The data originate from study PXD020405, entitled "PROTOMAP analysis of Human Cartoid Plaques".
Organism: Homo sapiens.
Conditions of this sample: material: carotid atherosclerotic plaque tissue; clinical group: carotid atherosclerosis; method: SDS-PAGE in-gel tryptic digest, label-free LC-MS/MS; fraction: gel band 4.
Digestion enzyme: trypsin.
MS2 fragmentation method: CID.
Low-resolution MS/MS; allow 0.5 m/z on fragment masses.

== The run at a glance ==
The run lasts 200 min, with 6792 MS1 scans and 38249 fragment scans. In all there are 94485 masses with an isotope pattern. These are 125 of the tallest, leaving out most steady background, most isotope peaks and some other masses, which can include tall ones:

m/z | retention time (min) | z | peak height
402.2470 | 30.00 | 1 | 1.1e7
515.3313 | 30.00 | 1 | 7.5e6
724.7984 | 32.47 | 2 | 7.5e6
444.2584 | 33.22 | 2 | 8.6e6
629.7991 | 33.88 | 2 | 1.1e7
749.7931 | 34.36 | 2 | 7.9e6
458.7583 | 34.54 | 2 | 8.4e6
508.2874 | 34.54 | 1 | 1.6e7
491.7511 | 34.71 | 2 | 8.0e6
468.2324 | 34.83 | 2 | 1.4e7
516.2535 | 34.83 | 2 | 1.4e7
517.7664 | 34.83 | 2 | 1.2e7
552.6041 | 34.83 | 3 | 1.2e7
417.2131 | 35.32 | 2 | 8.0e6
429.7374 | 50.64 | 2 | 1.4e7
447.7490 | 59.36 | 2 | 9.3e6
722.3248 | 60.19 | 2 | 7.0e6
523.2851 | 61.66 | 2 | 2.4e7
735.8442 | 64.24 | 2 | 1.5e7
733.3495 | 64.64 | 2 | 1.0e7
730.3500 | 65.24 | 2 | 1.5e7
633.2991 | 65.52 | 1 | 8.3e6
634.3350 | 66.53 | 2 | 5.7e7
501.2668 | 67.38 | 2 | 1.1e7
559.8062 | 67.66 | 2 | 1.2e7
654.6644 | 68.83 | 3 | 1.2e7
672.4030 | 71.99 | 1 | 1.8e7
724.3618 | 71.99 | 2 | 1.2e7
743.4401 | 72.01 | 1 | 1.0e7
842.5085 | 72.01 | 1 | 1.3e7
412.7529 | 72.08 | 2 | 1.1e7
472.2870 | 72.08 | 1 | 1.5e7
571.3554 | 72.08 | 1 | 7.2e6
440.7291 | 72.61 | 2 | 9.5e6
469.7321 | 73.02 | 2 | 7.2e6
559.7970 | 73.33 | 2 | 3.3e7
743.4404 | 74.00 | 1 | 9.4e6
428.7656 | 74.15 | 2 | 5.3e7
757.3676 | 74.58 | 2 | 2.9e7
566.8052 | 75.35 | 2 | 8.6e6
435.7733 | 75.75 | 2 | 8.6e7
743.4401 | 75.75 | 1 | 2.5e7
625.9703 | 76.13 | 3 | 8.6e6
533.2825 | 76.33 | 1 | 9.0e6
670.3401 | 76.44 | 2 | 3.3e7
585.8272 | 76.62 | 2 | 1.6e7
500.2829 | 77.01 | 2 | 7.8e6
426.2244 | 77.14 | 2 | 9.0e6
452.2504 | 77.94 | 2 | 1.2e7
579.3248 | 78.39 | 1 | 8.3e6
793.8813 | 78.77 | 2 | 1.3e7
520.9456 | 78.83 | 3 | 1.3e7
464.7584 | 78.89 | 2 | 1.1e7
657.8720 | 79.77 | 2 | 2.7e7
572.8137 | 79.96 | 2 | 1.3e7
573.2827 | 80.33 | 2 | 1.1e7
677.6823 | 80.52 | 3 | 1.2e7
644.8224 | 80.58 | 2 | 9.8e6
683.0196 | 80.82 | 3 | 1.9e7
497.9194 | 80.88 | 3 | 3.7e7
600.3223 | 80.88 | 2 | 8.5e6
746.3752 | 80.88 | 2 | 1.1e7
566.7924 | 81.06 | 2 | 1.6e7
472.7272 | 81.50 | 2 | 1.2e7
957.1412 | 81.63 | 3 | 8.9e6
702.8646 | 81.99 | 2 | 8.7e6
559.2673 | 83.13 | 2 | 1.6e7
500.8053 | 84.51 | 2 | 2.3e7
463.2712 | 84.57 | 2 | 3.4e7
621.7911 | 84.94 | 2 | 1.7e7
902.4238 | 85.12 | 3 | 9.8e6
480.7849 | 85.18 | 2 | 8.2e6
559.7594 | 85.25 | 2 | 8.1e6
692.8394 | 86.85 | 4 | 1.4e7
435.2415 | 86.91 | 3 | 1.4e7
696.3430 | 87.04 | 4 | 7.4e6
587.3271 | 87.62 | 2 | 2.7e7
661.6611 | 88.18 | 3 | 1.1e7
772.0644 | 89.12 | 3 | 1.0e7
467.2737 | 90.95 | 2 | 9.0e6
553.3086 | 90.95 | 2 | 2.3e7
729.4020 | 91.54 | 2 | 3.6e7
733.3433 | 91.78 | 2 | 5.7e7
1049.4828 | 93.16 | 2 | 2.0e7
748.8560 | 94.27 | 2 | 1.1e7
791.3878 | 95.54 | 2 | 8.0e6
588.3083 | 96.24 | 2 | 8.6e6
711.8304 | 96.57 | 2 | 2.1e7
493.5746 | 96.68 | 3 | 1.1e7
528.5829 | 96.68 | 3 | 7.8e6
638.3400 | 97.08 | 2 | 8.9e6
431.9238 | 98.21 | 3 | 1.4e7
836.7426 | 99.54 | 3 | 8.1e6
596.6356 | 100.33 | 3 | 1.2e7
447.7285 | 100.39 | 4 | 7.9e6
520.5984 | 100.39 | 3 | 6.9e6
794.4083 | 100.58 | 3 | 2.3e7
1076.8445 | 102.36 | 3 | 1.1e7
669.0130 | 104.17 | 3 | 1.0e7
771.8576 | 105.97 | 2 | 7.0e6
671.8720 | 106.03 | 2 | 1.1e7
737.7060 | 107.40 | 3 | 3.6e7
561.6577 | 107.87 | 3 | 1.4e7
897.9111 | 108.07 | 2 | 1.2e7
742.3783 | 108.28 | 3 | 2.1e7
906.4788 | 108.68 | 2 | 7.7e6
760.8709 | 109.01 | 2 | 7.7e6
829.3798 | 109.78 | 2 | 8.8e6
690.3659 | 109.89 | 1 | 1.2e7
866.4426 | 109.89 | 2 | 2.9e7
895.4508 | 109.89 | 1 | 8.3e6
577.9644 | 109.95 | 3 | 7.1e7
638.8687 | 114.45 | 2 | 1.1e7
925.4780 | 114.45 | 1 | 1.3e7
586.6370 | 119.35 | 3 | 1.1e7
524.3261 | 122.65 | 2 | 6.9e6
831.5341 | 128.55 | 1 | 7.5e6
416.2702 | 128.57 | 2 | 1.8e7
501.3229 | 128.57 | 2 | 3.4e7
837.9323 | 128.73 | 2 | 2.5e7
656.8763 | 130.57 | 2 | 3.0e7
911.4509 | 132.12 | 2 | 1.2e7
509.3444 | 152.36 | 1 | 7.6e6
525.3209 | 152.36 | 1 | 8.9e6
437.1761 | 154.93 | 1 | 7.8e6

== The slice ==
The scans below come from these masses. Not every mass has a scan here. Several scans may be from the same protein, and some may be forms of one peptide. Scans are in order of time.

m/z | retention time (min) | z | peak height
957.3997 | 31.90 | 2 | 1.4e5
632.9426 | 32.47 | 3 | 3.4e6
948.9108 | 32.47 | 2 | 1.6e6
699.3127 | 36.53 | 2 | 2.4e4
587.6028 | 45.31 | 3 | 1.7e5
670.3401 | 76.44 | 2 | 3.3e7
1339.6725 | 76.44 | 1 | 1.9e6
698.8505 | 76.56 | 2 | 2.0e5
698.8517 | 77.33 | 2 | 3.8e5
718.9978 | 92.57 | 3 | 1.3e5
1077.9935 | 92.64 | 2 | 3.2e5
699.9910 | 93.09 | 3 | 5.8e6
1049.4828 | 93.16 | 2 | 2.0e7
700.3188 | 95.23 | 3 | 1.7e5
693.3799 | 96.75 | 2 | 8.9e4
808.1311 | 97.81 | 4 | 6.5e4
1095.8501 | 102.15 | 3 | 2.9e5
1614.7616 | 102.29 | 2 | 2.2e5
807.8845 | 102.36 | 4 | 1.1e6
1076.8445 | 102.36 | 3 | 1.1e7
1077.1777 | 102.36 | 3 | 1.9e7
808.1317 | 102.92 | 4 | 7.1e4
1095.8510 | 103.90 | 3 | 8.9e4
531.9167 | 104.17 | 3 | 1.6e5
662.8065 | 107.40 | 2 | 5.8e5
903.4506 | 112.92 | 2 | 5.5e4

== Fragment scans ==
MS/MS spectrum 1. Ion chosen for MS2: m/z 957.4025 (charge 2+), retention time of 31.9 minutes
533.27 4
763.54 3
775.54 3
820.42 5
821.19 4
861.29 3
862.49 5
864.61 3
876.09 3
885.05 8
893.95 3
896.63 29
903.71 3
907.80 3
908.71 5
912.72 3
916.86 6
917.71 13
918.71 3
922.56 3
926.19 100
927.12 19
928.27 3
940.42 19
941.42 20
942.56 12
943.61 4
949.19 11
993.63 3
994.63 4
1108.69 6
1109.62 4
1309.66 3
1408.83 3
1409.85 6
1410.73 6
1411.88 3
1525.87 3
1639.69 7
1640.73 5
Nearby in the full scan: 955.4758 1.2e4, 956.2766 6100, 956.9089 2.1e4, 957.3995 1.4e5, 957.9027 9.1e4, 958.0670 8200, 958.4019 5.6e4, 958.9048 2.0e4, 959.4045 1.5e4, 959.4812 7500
Candidate peptides:
1. M(ox)QNDTAEN(deam)ETTEKEEK (prob. 65%)
2. M(ox)QN(deam)DTAENETTEKEEK (prob. 5%)
Peak labels (first sequence): 533.27 = y4, 763.54 = y6, 864.61 = y7, 993.63 = y8, 1108.69 = y9, 1109.62 = y9+i, 1409.85 = y12, 1410.73 = y12+i

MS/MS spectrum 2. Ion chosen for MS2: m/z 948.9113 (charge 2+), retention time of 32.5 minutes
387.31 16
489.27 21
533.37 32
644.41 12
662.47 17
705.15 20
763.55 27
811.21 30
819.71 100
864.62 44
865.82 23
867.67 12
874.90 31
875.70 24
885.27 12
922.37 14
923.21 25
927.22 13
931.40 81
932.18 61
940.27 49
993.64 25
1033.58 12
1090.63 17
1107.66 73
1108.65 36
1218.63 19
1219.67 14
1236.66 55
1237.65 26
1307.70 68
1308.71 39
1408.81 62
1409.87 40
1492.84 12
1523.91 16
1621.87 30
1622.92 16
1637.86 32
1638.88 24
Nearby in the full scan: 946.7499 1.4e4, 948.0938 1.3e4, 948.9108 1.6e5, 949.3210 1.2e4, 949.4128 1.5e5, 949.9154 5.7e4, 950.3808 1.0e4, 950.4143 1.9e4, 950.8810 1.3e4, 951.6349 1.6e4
Candidate peptides:
1. MQNDTAENETTEKEEK (prob. 99%)
Peak labels: 387.31 = y3-H2O, 489.27 = b4, 533.37 = y4, 644.41 = b6-NH3 or y5-H2O, 662.47 = y5, 705.15 = y12²⁺, 763.55 = y6, 819.71 = y14²⁺, 864.62 = y7, 865.82 = y7+i, 940.27 = p-H2O²⁺, 993.64 = y8, 1033.58 = b9, 1090.63 = y9-NH3, 1107.66 = y9, 1108.65 = y9+i, 1218.63 = b11-NH3, 1236.66 = y10, 1237.65 = y10+i, 1307.70 = y11, 1308.71 = y11+i, 1408.81 = y12, 1409.87 = y12+i, 1492.84 = b13, 1523.91 = y13, 1621.87 = b14, 1622.92 = b14+i, 1637.86 = y14, 1638.88 = y14+i

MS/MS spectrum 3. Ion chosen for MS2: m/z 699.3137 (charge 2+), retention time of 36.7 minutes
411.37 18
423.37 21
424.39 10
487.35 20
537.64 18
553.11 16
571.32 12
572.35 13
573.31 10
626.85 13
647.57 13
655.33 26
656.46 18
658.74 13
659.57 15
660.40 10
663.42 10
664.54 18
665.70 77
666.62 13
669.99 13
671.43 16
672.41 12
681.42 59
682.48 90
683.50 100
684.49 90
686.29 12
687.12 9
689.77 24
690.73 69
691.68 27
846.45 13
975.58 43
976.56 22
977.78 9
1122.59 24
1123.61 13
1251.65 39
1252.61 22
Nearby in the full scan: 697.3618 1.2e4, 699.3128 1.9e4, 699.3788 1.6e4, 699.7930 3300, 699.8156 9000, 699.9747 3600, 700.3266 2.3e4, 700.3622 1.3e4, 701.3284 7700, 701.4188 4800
Candidate peptides:
1. RGETESE(cam)EFEK (prob. 50%)
Peak labels: 423.37 = y3, 690.73 = p-H2O²⁺, 846.45 = b7, 975.58 = b8, 976.56 = b8+i, 1122.59 = b9, 1123.61 = b9+i, 1251.65 = b10, 1252.61 = b10+i

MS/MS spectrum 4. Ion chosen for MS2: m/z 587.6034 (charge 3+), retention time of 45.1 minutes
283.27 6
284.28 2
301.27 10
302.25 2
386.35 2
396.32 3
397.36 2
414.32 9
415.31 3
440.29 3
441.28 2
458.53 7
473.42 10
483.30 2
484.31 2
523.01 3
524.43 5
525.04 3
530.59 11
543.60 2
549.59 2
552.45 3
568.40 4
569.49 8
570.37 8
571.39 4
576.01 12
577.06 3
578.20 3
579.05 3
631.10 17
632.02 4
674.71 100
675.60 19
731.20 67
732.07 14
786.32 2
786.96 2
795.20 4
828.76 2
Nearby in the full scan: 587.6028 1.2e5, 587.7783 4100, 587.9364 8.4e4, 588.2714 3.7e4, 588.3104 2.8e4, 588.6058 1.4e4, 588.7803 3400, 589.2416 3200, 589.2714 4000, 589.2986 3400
Candidate peptides:
1. N(deam)GQISSEEPKQEEER (prob. 70%)
2. NGQ(deam)ISSEEPKQEEER (prob. 15%)
Peak labels (first sequence): 301.27 = b3, 414.32 = b4, 415.31 = b4+i, 483.30 = b5-H2O, 523.01 = y8²⁺, 530.59 = y13³⁺, 631.10 = y10²⁺, 674.71 = y11²⁺, 731.20 = y12²⁺

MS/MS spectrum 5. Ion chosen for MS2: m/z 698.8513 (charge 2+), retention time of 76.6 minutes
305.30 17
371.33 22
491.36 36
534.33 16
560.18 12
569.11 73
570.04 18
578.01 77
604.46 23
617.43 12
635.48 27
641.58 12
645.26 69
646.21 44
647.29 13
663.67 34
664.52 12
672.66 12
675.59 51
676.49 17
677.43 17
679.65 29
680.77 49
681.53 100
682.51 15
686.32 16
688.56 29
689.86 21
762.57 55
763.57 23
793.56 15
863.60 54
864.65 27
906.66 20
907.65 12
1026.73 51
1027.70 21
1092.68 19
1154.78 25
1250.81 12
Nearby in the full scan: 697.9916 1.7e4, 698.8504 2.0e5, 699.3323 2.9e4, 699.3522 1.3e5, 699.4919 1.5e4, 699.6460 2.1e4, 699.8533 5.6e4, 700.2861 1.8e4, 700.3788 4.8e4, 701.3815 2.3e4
Candidate peptides:
1. LEQYTSAIE(cam)GTK (prob. 75%)
Peak labels: 305.30 = y3, 371.33 = b3, 491.36 = y4, 534.33 = b4, 569.11 = y10-H2O²⁺, 578.01 = y10²⁺, 604.46 = y5, 617.43 = b5-H2O, 635.48 = b5, 675.59 = y6, 676.49 = y6+i, 689.86 = p-H2O²⁺, 762.57 = y7, 763.57 = y7+i, 793.56 = b7, 863.60 = y8, 864.65 = y8+i, 906.66 = b8, 907.65 = b8+i, 1026.73 = y9, 1027.70 = y9+i, 1092.68 = b9, 1154.78 = y10, 1250.81 = b11

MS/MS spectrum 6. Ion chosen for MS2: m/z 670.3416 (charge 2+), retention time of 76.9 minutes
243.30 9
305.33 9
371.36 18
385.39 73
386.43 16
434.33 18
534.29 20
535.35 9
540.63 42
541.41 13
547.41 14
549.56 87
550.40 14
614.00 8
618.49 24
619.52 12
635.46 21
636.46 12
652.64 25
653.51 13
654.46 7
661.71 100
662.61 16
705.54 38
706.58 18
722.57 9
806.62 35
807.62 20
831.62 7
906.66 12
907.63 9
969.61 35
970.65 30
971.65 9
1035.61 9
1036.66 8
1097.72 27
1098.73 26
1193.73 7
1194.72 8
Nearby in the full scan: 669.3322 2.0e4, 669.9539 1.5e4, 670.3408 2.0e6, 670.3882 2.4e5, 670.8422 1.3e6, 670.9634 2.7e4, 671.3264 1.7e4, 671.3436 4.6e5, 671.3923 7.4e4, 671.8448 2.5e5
Candidate peptides:
1. LEQYTSAIEGTK (prob. 99%)
Peak labels: 243.30 = b2, 305.33 = y3, 371.36 = b3, 434.33 = y4, 534.29 = b4, 535.35 = b4+i, 540.63 = y10-H2O²⁺, 547.41 = y5, 549.56 = y10²⁺, 614.00 = y11²⁺, 618.49 = y6, 619.52 = y6+i, 635.46 = b5, 661.71 = p-H2O²⁺, 705.54 = y7, 706.58 = y7+i, 722.57 = b6, 806.62 = y8, 807.62 = y8+i, 906.66 = b8, 969.61 = y9, 1035.61 = b9, 1097.72 = y10, 1193.73 = b11

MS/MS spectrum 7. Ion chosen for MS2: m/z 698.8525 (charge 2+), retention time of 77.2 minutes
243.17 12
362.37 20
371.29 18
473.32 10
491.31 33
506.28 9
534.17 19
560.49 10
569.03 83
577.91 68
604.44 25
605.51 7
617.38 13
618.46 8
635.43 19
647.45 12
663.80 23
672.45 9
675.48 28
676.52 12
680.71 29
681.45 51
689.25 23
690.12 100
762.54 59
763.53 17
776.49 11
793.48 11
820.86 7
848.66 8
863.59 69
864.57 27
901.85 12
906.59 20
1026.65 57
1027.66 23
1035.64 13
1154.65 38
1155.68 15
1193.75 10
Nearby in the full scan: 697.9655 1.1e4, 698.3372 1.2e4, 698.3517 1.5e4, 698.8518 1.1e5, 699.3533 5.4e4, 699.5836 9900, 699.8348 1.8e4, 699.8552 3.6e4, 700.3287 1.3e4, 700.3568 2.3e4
Candidate peptides: not identified

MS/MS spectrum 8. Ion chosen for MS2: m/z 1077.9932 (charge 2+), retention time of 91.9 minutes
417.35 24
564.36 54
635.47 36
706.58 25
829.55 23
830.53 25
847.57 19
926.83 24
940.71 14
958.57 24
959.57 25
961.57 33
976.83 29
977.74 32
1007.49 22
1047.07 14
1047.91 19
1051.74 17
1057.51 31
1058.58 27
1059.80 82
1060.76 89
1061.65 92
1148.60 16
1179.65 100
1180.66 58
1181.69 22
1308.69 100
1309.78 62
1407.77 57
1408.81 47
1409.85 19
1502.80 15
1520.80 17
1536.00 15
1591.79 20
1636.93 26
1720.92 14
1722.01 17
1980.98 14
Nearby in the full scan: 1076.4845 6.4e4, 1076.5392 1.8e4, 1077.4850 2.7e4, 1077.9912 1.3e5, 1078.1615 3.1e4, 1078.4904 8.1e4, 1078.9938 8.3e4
Candidate peptides:
1. TTTTNTQVEGDDE(cam)AAFLER (prob. 40%)
2. TTTTNTQVEGDD(cam)EAAFLER (prob. 35%)
Peak labels (first sequence): 417.35 = y3, 564.36 = y4, 635.47 = y5, 706.58 = y6, 829.55 = b8-H2O, 830.53 = b8-NH3, 847.57 = b8, 926.83 = y16²⁺, 958.57 = b9-H2O, 959.57 = b9-NH3, 1007.49 = y8, 1148.60 = b11, 1179.65 = y10, 1180.66 = y10+i, 1308.69 = y11, 1309.78 = y11+i, 1407.77 = y12, 1408.81 = y12+i, 1502.80 = b14-H2O, 1520.80 = b14, 1536.00 = y13, 1591.79 = b15, 1636.93 = y14, 1720.92 = b16-H2O, 1980.98 = b18

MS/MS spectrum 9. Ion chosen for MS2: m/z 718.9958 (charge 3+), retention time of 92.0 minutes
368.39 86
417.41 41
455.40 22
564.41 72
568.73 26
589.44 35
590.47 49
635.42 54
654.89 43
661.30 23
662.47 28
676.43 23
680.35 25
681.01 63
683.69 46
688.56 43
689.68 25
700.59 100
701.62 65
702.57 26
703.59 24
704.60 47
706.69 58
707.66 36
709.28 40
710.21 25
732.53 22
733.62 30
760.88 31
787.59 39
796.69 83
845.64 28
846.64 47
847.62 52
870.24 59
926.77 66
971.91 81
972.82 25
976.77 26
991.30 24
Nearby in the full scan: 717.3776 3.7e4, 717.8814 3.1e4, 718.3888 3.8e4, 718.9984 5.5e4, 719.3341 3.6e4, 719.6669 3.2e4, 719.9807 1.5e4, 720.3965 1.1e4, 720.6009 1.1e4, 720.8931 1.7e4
Candidate peptides:
1. TTTTNTQVEGDDE(cam)AAFLER (prob. 10%)
2. TTTTNTQVEGDD(cam)EAAFLER (prob. 10%)
3. TTTTNTQVEGD(cam)DEAAFLER (prob. 10%)
4. TTTTNTQVE(cam)GDDEAAFLER (prob. 5%)
Peak labels (first sequence): 417.41 = y3, 564.41 = y4, 590.47 = y10²⁺, 635.42 = y5, 654.89 = y11²⁺, 704.60 = y12²⁺, 706.69 = y6, 760.88 = b14²⁺, 787.59 = b15-H2O²⁺, 796.69 = b15²⁺, 847.62 = b8, 870.24 = b16²⁺, 926.77 = y16²⁺ or b17²⁺, 991.30 = b18²⁺

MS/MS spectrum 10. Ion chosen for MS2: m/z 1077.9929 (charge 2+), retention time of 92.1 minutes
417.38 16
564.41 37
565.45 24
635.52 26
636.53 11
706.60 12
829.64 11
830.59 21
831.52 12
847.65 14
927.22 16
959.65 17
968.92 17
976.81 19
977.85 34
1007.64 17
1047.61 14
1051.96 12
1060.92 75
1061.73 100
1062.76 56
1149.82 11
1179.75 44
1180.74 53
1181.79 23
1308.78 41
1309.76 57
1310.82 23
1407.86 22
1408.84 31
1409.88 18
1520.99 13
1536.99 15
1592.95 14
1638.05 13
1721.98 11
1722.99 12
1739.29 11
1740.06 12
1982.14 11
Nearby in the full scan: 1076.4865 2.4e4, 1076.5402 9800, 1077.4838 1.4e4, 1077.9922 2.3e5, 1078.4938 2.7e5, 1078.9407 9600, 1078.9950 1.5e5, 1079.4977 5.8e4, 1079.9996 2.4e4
Candidate peptides:
1. TTTTNTQVEGDDE(cam)AAFLER (prob. 20%)
2. TTTTNTQVEGDD(cam)EAAFLER (prob. 15%)
Peak labels (first sequence): 417.38 = y3, 564.41 = y4, 635.52 = y5, 636.53 = y5+i, 706.60 = y6, 829.64 = b8-H2O, 830.59 = b8-NH3, 831.52 = b8-NH3+i, 847.65 = b8, 959.65 = b9-NH3, 1007.64 = y8, 1179.75 = y10, 1308.78 = y11, 1407.86 = y12, 1520.99 = b14, 1721.98 = b16-NH3, 1722.99 = b16-NH3+i

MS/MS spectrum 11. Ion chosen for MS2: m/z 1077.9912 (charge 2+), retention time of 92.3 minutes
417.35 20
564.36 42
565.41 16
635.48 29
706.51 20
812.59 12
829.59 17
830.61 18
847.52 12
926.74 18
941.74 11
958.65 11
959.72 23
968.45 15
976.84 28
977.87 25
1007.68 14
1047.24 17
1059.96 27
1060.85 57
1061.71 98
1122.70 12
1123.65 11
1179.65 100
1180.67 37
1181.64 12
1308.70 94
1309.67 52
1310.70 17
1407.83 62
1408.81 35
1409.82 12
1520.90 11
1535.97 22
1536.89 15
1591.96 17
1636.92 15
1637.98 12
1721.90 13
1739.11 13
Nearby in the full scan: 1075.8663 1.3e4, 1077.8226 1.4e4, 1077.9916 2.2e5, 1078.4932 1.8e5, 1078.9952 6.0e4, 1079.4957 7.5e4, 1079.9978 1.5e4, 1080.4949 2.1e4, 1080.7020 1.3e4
Candidate peptides:
1. TTTTNTQVEGDDE(cam)AAFLER (prob. 35%)
2. TTTTNTQVEGDD(cam)EAAFLER (prob. 35%)
3. TTTTNTQVEGD(cam)DEAAFLER (prob. 5%)
Peak labels (first sequence): 417.35 = y3, 564.36 = y4, 565.41 = y4+i, 635.48 = y5, 706.51 = y6, 829.59 = b8-H2O, 830.61 = b8-NH3, 847.52 = b8, 926.74 = y16²⁺, 958.65 = b9-H2O, 1007.68 = y8, 1122.70 = y9, 1179.65 = y10, 1180.67 = y10+i, 1308.70 = y11, 1309.67 = y11+i, 1407.83 = y12, 1408.81 = y12+i, 1520.90 = b14, 1535.97 = y13, 1536.89 = y13+i, 1636.92 = y14, 1637.98 = y14+i, 1721.90 = b16-NH3

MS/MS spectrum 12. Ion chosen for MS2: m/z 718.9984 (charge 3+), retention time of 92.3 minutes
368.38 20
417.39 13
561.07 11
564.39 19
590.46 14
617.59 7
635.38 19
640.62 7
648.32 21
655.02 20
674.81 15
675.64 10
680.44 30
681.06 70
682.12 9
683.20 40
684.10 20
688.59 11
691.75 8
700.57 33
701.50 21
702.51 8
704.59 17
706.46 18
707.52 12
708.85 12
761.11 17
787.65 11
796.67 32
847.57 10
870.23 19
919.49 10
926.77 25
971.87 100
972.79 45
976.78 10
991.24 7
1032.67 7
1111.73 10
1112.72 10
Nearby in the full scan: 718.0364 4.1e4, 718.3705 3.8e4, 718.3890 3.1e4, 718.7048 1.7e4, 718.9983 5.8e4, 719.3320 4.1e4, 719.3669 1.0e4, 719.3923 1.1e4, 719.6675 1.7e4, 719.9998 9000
Candidate peptides:
1. TTTTNTQVEGDDE(cam)AAFLER (prob. 10%)
2. TTTTNTQVEGDD(cam)EAAFLER (prob. 10%)
3. TTTTNTQVEGD(cam)DEAAFLER (prob. 10%)
4. TTTTNTQVE(cam)GDDEAAFLER (prob. 5%)
Peak labels (first sequence): 417.39 = y3, 564.39 = y4, 590.46 = y10²⁺, 617.59 = y5-H2O, 635.38 = y5, 655.02 = y11²⁺, 704.59 = y12²⁺, 706.46 = y6, 761.11 = b14²⁺, 787.65 = b15-H2O²⁺, 796.67 = b15²⁺, 847.57 = b8, 870.23 = b16²⁺, 926.77 = y16²⁺ or b17²⁺, 991.24 = b18²⁺

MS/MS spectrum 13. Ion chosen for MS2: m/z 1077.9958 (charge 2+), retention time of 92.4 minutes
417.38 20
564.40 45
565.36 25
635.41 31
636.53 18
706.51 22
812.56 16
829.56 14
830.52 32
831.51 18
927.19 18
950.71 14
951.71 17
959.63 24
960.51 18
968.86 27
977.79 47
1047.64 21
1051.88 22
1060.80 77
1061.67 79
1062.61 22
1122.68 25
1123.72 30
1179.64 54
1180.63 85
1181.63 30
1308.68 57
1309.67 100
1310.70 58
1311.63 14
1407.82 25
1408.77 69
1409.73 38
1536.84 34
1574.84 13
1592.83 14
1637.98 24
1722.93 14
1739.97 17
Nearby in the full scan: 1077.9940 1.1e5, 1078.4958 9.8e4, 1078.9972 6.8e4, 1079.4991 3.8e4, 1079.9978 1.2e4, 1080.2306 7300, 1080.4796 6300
Candidate peptides:
1. TTTTNTQVEGD(cam)DEAAFLER (prob. 60%)
2. TTTTNTQVEGDDE(cam)AAFLER (prob. 15%)
3. TTTTNTQVEGDD(cam)EAAFLER (prob. 15%)
Peak labels (first sequence): 417.38 = y3, 564.40 = y4, 635.41 = y5, 706.51 = y6, 829.56 = b8-H2O, 830.52 = b8-NH3, 831.51 = b8-NH3+i, 950.71 = y8, 959.63 = b9-NH3, 960.51 = b9-NH3+i, 1122.68 = y9, 1179.64 = y10, 1308.68 = y11, 1407.82 = y12, 1574.84 = b15-NH3

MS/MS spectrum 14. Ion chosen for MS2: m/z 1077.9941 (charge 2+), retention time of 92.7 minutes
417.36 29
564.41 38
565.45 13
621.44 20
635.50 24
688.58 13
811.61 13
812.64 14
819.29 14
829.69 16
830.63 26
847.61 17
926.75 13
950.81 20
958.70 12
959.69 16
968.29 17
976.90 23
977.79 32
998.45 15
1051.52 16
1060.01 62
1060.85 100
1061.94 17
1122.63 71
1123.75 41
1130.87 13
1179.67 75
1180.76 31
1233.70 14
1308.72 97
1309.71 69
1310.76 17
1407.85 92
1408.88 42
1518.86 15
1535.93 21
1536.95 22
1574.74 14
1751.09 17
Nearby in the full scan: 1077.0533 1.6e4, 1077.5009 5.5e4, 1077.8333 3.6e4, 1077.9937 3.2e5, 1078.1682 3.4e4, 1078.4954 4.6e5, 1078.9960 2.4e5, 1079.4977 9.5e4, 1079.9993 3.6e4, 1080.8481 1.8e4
Candidate peptides:
1. TTTTNTQVEGD(cam)DEAAFLER (prob. 50%)
2. TTTTNTQVEGDDE(cam)AAFLER (prob. 15%)
3. TTTTNTQVEGDD(cam)EAAFLER (prob. 15%)
4. TTTTNTQVE(cam)GDDEAAFLER (prob. 5%)
Peak labels (first sequence): 417.36 = y3, 564.41 = y4, 565.45 = y4+i, 635.50 = y5, 688.58 = y6-H2O, 819.29 = y14²⁺, 829.69 = b8-H2O, 830.63 = b8-NH3, 847.61 = b8, 926.75 = y16²⁺, 950.81 = y8, 958.70 = b9-H2O, 968.29 = y17-H2O²⁺, 1122.63 = y9, 1123.75 = y9+i, 1179.67 = y10, 1180.76 = y10+i, 1308.72 = y11, 1309.71 = y11+i, 1407.85 = y12, 1408.88 = y12+i, 1518.86 = y13-NH3, 1535.93 = y13, 1536.95 = y13+i, 1574.74 = b15-NH3, 1751.09 = y15

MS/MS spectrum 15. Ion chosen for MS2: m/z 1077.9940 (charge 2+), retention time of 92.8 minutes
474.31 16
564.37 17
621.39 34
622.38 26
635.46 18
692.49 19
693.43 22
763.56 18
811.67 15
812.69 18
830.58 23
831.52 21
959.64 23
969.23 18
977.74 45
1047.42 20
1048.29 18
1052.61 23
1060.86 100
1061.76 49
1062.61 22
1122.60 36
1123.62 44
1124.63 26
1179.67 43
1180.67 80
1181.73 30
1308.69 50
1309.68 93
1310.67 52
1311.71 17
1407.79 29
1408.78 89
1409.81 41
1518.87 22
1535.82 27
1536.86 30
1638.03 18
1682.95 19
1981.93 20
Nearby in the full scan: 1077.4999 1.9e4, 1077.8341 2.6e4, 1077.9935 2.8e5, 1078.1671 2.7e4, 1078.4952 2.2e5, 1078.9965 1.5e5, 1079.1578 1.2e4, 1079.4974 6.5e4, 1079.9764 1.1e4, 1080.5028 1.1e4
Candidate peptides:
1. TTTTNTQVEGDDEAAFLE(cam)R (prob. 65%)
Peak labels: 474.31 = y3, 621.39 = y4, 692.49 = y5, 763.56 = y6, 830.58 = b8-NH3, 959.64 = b9-NH3, 1122.60 = y9, 1179.67 = y10, 1308.69 = y11, 1407.79 = y12, 1518.87 = y13-NH3, 1535.82 = y13, 1536.86 = y13+i

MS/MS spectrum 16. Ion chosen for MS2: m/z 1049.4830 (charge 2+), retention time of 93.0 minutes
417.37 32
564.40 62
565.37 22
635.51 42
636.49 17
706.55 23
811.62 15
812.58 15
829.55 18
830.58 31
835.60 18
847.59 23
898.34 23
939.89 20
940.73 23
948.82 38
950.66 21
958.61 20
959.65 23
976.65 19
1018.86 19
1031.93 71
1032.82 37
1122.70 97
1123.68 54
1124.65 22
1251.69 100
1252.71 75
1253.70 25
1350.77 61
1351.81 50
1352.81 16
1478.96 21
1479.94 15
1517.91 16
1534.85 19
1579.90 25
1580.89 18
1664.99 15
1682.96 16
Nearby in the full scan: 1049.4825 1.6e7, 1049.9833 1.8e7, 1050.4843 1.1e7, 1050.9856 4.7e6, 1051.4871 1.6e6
Candidate peptides:
1. TTTTNTQVEGDDEAAFLER (prob. 99%)
Peak labels: 417.37 = y3, 564.40 = y4, 565.37 = y4+i, 635.51 = y5, 636.49 = y5+i, 706.55 = y6, 829.55 = b8-H2O, 830.58 = b8-NH3, 835.60 = y7, 847.59 = b8, 898.34 = y16²⁺, 948.82 = y17²⁺, 950.66 = y8, 958.61 = b9-H2O, 959.65 = b9-NH3, 976.65 = b9, 1122.70 = y10, 1123.68 = y10+i, 1251.69 = y11, 1252.71 = y11+i, 1350.77 = y12, 1351.81 = y12+i, 1478.96 = y13, 1479.94 = y13+i, 1534.85 = b15, 1579.90 = y14, 1580.89 = y14+i

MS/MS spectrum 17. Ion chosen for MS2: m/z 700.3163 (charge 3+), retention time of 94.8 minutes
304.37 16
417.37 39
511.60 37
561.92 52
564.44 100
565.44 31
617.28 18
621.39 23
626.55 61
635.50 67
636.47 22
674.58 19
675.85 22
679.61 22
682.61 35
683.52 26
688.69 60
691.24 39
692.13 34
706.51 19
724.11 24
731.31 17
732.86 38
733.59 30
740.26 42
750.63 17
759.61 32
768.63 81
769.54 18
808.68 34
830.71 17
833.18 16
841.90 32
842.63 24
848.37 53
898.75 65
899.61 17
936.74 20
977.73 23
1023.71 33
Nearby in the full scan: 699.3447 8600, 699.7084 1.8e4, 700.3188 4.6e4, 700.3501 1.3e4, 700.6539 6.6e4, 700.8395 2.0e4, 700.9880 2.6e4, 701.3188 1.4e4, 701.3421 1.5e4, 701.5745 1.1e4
Relative to scan 16, this peptide measures about 0.98 Da heavier. Recurring here: scan 16's y3, y4, y5 and y6.
Candidate peptides:
1. TTTTN(deam)TQVEGDDEAAFLER (prob. 65%)
2. TTTTNTQ(deam)VEGDDEAAFLER (prob. 20%)
Peak labels (first sequence): 304.37 = y2 or b3, 417.37 = y3, 561.92 = y10²⁺, 564.44 = y4, 565.44 = y4+i, 621.39 = b6, 626.55 = y11²⁺, 635.50 = y5, 636.47 = y5+i, 675.85 = y12²⁺, 706.51 = y6, 724.11 = b14-H2O²⁺, 732.86 = b14²⁺, 740.26 = y13²⁺, 759.61 = b15-H2O²⁺, 768.63 = b15²⁺, 833.18 = b16-H2O²⁺, 841.90 = b16²⁺, 848.37 = y15²⁺ or b8, 898.75 = y16²⁺ or b17²⁺

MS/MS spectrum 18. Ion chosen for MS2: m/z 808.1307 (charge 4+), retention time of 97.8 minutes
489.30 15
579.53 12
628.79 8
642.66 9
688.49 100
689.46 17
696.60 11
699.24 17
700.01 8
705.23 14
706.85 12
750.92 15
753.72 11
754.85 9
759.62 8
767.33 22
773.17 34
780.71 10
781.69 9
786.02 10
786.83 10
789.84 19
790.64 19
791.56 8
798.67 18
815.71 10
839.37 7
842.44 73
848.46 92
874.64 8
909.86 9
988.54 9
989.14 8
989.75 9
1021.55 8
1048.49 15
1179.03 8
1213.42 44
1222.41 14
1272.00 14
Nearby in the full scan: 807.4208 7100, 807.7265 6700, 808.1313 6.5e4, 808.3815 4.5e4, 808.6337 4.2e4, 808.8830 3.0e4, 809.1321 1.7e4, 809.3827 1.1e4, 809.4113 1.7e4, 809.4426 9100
Candidate peptides:
1. QKQEEESLGQVTDQVEVNAQN(deam)SVPDEEAK (prob. 25%)
2. QKQEEESLGQVTDQVEVN(deam)AQNSVPDEEAK (prob. 25%)
3. QKQEEESLGQVTDQVEVNAQ(deam)NSVPDEEAK (prob. 15%)
4. QKQEEESLGQVTDQ(deam)VEVNAQNSVPDEEAK (prob. 5%)
Peak labels (first sequence): 579.53 = b10²⁺, 628.79 = b11²⁺, 688.49 = y6, 689.46 = y6+i, 815.71 = y15²⁺, 874.64 = y8, 1021.55 = b18²⁺, 1179.03 = b21²⁺, 1213.42 = b22-H2O²⁺ or b22-NH3²⁺, 1222.41 = b22²⁺, 1272.00 = b23²⁺

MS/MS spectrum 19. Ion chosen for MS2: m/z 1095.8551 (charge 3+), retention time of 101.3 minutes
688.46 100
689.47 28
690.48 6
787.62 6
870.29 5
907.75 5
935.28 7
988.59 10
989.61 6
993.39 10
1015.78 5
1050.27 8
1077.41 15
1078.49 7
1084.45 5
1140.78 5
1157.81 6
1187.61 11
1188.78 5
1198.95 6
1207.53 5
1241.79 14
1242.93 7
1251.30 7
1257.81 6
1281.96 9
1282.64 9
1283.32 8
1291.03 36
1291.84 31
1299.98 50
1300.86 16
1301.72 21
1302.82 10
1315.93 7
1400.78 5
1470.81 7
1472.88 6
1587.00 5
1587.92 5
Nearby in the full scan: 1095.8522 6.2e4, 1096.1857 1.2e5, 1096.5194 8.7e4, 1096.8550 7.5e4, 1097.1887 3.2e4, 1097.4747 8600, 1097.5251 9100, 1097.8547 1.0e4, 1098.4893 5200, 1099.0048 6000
Candidate peptides: unidentified

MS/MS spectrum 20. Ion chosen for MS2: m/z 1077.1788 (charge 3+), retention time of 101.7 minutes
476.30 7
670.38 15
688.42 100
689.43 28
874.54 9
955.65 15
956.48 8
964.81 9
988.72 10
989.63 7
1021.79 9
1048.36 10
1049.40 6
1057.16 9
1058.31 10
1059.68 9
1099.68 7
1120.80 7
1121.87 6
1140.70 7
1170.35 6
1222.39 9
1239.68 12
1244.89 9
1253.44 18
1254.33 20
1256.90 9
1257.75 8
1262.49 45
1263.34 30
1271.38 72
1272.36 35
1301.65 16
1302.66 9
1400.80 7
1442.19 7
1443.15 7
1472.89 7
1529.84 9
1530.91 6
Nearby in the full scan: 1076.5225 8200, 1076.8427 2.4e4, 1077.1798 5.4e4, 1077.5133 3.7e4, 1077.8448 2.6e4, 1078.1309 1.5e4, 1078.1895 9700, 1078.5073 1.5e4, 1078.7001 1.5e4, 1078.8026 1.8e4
Candidate peptides:
1. QKQEEESLGQVTDQVEVNAQNSVPDEEAK at M+1 (prob. 85%)
Peak labels: 476.30 = y4, 670.38 = y6-H2O, 688.42 = y6, 689.43 = y6+i, 874.54 = y8, 955.65 = b17-H2O²⁺ or b8-NH3, 964.81 = b17²⁺, 988.72 = y9, 989.63 = y9+i, 1021.79 = b18²⁺, 1048.36 = b19-H2O²⁺, 1057.16 = b19²⁺, 1099.68 = y10-NH3, 1140.70 = b10-NH3, 1239.68 = b11-NH3, 1262.49 = b23-H2O²⁺, 1271.38 = b23²⁺, 1301.65 = y12, 1302.66 = y12+i, 1400.80 = y13, 1472.89 = b13, 1529.84 = y14, 1530.91 = y14+i

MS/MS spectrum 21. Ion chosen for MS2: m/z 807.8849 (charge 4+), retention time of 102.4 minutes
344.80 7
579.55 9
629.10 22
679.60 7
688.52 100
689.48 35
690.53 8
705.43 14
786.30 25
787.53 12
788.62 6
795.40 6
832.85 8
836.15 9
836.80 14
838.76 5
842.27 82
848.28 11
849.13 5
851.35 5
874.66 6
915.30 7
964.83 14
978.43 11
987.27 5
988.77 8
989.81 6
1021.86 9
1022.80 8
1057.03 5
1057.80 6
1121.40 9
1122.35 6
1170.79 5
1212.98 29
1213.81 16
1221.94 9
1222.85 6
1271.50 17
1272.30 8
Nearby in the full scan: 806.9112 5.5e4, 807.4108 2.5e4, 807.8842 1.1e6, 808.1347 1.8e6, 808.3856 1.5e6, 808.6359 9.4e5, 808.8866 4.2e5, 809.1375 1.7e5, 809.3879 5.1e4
Candidate peptides:
1. QKQEEESLGQVTDQVEVNAQNSVPDEEAK (prob. 90%)
Peak labels: 344.80 = y6²⁺, 579.55 = b10²⁺, 629.10 = b11²⁺, 679.60 = b12²⁺, 688.52 = y6, 689.48 = y6+i, 874.66 = y8, 915.30 = b16²⁺, 964.83 = b17²⁺, 987.27 = y18²⁺, 988.77 = y9, 989.81 = y9+i, 1021.86 = b18²⁺, 1057.03 = b19²⁺, 1121.40 = b20²⁺, 1170.79 = y11-NH3, 1212.98 = b22-H2O²⁺, 1221.94 = b22²⁺, 1271.50 = b23²⁺

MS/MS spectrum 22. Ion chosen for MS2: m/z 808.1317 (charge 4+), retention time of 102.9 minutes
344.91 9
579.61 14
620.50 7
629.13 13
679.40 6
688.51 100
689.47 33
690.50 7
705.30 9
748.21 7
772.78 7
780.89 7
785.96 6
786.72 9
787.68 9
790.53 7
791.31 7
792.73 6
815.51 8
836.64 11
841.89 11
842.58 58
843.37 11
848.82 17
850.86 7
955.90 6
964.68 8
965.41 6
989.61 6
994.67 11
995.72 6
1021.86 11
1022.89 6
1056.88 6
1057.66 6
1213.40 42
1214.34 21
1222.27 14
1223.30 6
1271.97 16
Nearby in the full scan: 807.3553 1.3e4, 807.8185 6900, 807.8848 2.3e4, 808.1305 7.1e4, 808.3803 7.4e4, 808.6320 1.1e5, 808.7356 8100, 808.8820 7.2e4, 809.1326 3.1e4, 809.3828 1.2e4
Candidate peptides:
1. QKQEEESLGQVTDQVEVNAQN(deam)SVPDEEAK (prob. 15%)
2. QKQ(deam)EEESLGQVTDQVEVNAQNSVPDEEAK (prob. 15%)
3. Q(deam)KQEEESLGQVTDQVEVNAQNSVPDEEAK (prob. 15%)
4. QKQEEESLGQVTDQVEVN(deam)AQNSVPDEEAK (prob. 10%)
Peak labels (first sequence): 344.91 = y6²⁺, 579.61 = b10²⁺, 629.13 = b11²⁺, 679.40 = b12²⁺, 688.51 = y6, 689.47 = y6+i, 815.51 = y15²⁺, 841.89 = b15-NH3²⁺ or b15-H2O²⁺, 964.68 = b17²⁺, 989.61 = y9, 1021.86 = b18²⁺, 1056.88 = b19²⁺, 1213.40 = b22-H2O²⁺, 1222.27 = b22²⁺, 1271.97 = b23²⁺

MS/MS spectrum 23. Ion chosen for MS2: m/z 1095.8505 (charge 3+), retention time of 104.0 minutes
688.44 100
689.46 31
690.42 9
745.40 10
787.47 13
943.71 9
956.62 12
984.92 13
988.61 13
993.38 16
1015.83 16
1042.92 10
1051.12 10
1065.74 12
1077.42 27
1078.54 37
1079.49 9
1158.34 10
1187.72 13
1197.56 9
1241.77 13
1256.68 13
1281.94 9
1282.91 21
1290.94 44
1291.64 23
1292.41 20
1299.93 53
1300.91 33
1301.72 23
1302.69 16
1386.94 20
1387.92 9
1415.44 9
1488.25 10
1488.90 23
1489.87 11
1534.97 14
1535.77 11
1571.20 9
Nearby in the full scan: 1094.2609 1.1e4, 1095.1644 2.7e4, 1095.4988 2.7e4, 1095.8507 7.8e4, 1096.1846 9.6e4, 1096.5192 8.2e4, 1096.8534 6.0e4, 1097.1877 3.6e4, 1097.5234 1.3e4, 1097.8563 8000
Candidate peptides:
1. QKQEEESLGQVTDQVE(cam)VNAQNSVPDEEAK (prob. 10%)
2. QKQEEESLGQVTD(cam)QVEVNAQNSVPDEEAK (prob. 10%)
3. QKQEE(cam)ESLGQVTDQVEVNAQNSVPDEEAK (prob. 5%)
4. QKQEEE(cam)SLGQVTDQVEVNAQNSVPDEEAK (prob. 5%)
Peak labels (first sequence): 688.44 = y6, 689.46 = y6+i, 787.47 = y7, 943.71 = b16²⁺, 988.61 = y9, 993.38 = b17²⁺, 1015.83 = y18²⁺, 1187.72 = y11, 1256.68 = b11, 1290.94 = b23-H2O²⁺, 1299.93 = b23²⁺, 1301.72 = y12, 1302.69 = y12+i, 1386.94 = y25²⁺, 1534.97 = b27²⁺

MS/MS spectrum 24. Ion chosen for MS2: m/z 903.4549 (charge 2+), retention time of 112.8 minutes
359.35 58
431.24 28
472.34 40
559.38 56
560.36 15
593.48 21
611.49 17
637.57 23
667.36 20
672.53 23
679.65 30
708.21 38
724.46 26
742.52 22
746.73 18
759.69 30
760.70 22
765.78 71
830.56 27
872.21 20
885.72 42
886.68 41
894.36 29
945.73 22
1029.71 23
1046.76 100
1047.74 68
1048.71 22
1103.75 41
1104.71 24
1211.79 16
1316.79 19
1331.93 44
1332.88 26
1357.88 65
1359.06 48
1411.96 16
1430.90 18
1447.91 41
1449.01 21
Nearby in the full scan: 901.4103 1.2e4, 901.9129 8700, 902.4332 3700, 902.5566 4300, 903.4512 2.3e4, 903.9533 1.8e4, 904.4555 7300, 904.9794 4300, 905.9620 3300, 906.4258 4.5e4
Candidate peptides: none found

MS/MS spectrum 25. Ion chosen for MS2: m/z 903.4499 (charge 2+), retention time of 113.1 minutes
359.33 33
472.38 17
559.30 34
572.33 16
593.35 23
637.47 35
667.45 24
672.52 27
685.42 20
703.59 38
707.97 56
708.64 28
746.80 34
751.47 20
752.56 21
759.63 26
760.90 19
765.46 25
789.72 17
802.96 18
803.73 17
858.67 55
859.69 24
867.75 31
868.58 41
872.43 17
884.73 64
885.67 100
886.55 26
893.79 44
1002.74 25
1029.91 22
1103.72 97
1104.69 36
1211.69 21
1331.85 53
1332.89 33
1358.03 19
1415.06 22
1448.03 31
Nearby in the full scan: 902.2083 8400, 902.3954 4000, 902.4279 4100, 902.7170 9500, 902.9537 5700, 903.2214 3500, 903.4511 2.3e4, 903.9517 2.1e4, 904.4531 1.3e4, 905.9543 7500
Candidate peptides:
1. EFDPTITD(cam)ASLSLPSR (prob. 75%)
Peak labels: 359.33 = y3, 472.38 = y4, 559.30 = y5, 572.33 = b5-H2O, 672.52 = y6, 685.42 = b6-H2O, 703.59 = b6, 707.97 = y13²⁺, 759.63 = y7, 765.46 = y14²⁺, 1002.74 = y9, 1103.72 = y10, 1104.69 = y10+i, 1415.06 = y13, 1448.03 = b13

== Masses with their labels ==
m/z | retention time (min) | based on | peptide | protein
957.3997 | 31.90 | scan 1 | M(ox)QNDTAEN(deam)ETTEKEEK (uncertain) | CALD1, if the peptide is right
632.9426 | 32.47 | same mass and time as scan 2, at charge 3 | MQNDTAENETTEKEEK | CALD1
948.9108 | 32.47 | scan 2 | MQNDTAENETTEKEEK | CALD1
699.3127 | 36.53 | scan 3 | RGETESE(cam)EFEK (uncertain) | CALD1, if the peptide is right
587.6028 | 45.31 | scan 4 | N(deam)GQISSEEPKQEEER (site uncertain) | CALD1
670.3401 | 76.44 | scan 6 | LEQYTSAIEGTK | CALD1
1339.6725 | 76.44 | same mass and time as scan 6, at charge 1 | LEQYTSAIEGTK | CALD1
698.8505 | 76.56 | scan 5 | LEQYTSAIE(cam)GTK (uncertain) | CALD1, if the peptide is right
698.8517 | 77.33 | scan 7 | unassigned | -
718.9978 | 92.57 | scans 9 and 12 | TTTTNTQVEGDDE(cam)AAFLER (only a guess) | CALD1, if the peptide is right
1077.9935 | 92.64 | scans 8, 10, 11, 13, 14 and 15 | TTTTNTQVEGDDEAAFLE(cam)R (uncertain) | CALD1, if the peptide is right
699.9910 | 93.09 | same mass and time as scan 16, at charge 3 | TTTTNTQVEGDDEAAFLER | CALD1
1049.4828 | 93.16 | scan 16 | TTTTNTQVEGDDEAAFLER | CALD1
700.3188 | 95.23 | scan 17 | TTTTN(deam)TQVEGDDEAAFLER (site uncertain) | CALD1
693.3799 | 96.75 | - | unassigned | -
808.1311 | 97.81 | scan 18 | QKQEEESLGQVTDQVEVNAQN(deam)SVPDEEAK (only a guess) | CALD1, if the peptide is right
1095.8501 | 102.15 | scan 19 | unassigned | -
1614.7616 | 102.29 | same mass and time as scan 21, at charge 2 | QKQEEESLGQVTDQVEVNAQNSVPDEEAK | CALD1
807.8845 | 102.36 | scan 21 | QKQEEESLGQVTDQVEVNAQNSVPDEEAK | CALD1
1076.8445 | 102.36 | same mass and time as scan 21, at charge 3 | QKQEEESLGQVTDQVEVNAQNSVPDEEAK | CALD1
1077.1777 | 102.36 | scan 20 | QKQEEESLGQVTDQVEVNAQNSVPDEEAK at M+1 | CALD1
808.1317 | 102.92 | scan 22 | QKQEEESLGQVTDQVEVNAQN(deam)SVPDEEAK (only a guess) | CALD1, if the peptide is right
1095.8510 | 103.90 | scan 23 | QKQEEESLGQVTDQVE(cam)VNAQNSVPDEEAK (only a guess) | CALD1, if the peptide is right
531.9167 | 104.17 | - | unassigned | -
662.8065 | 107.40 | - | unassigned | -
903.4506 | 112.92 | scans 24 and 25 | EFDPTITD(cam)ASLSLPSR (uncertain) | CALD1, if the peptide is right

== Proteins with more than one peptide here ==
- Scans 2, 4, 6, 13, 14, 16, 17, 20 and 21: 5 peptides of Caldesmon (CALD1, Q05682). These scans cover residues 52-99, 137-152, 230-244 and 679-690 of its 793 residues. Scans 1, 3, 5, 8, 9, 10, 11, 12, 15, 18, 22, 23 and 25 may belong here too.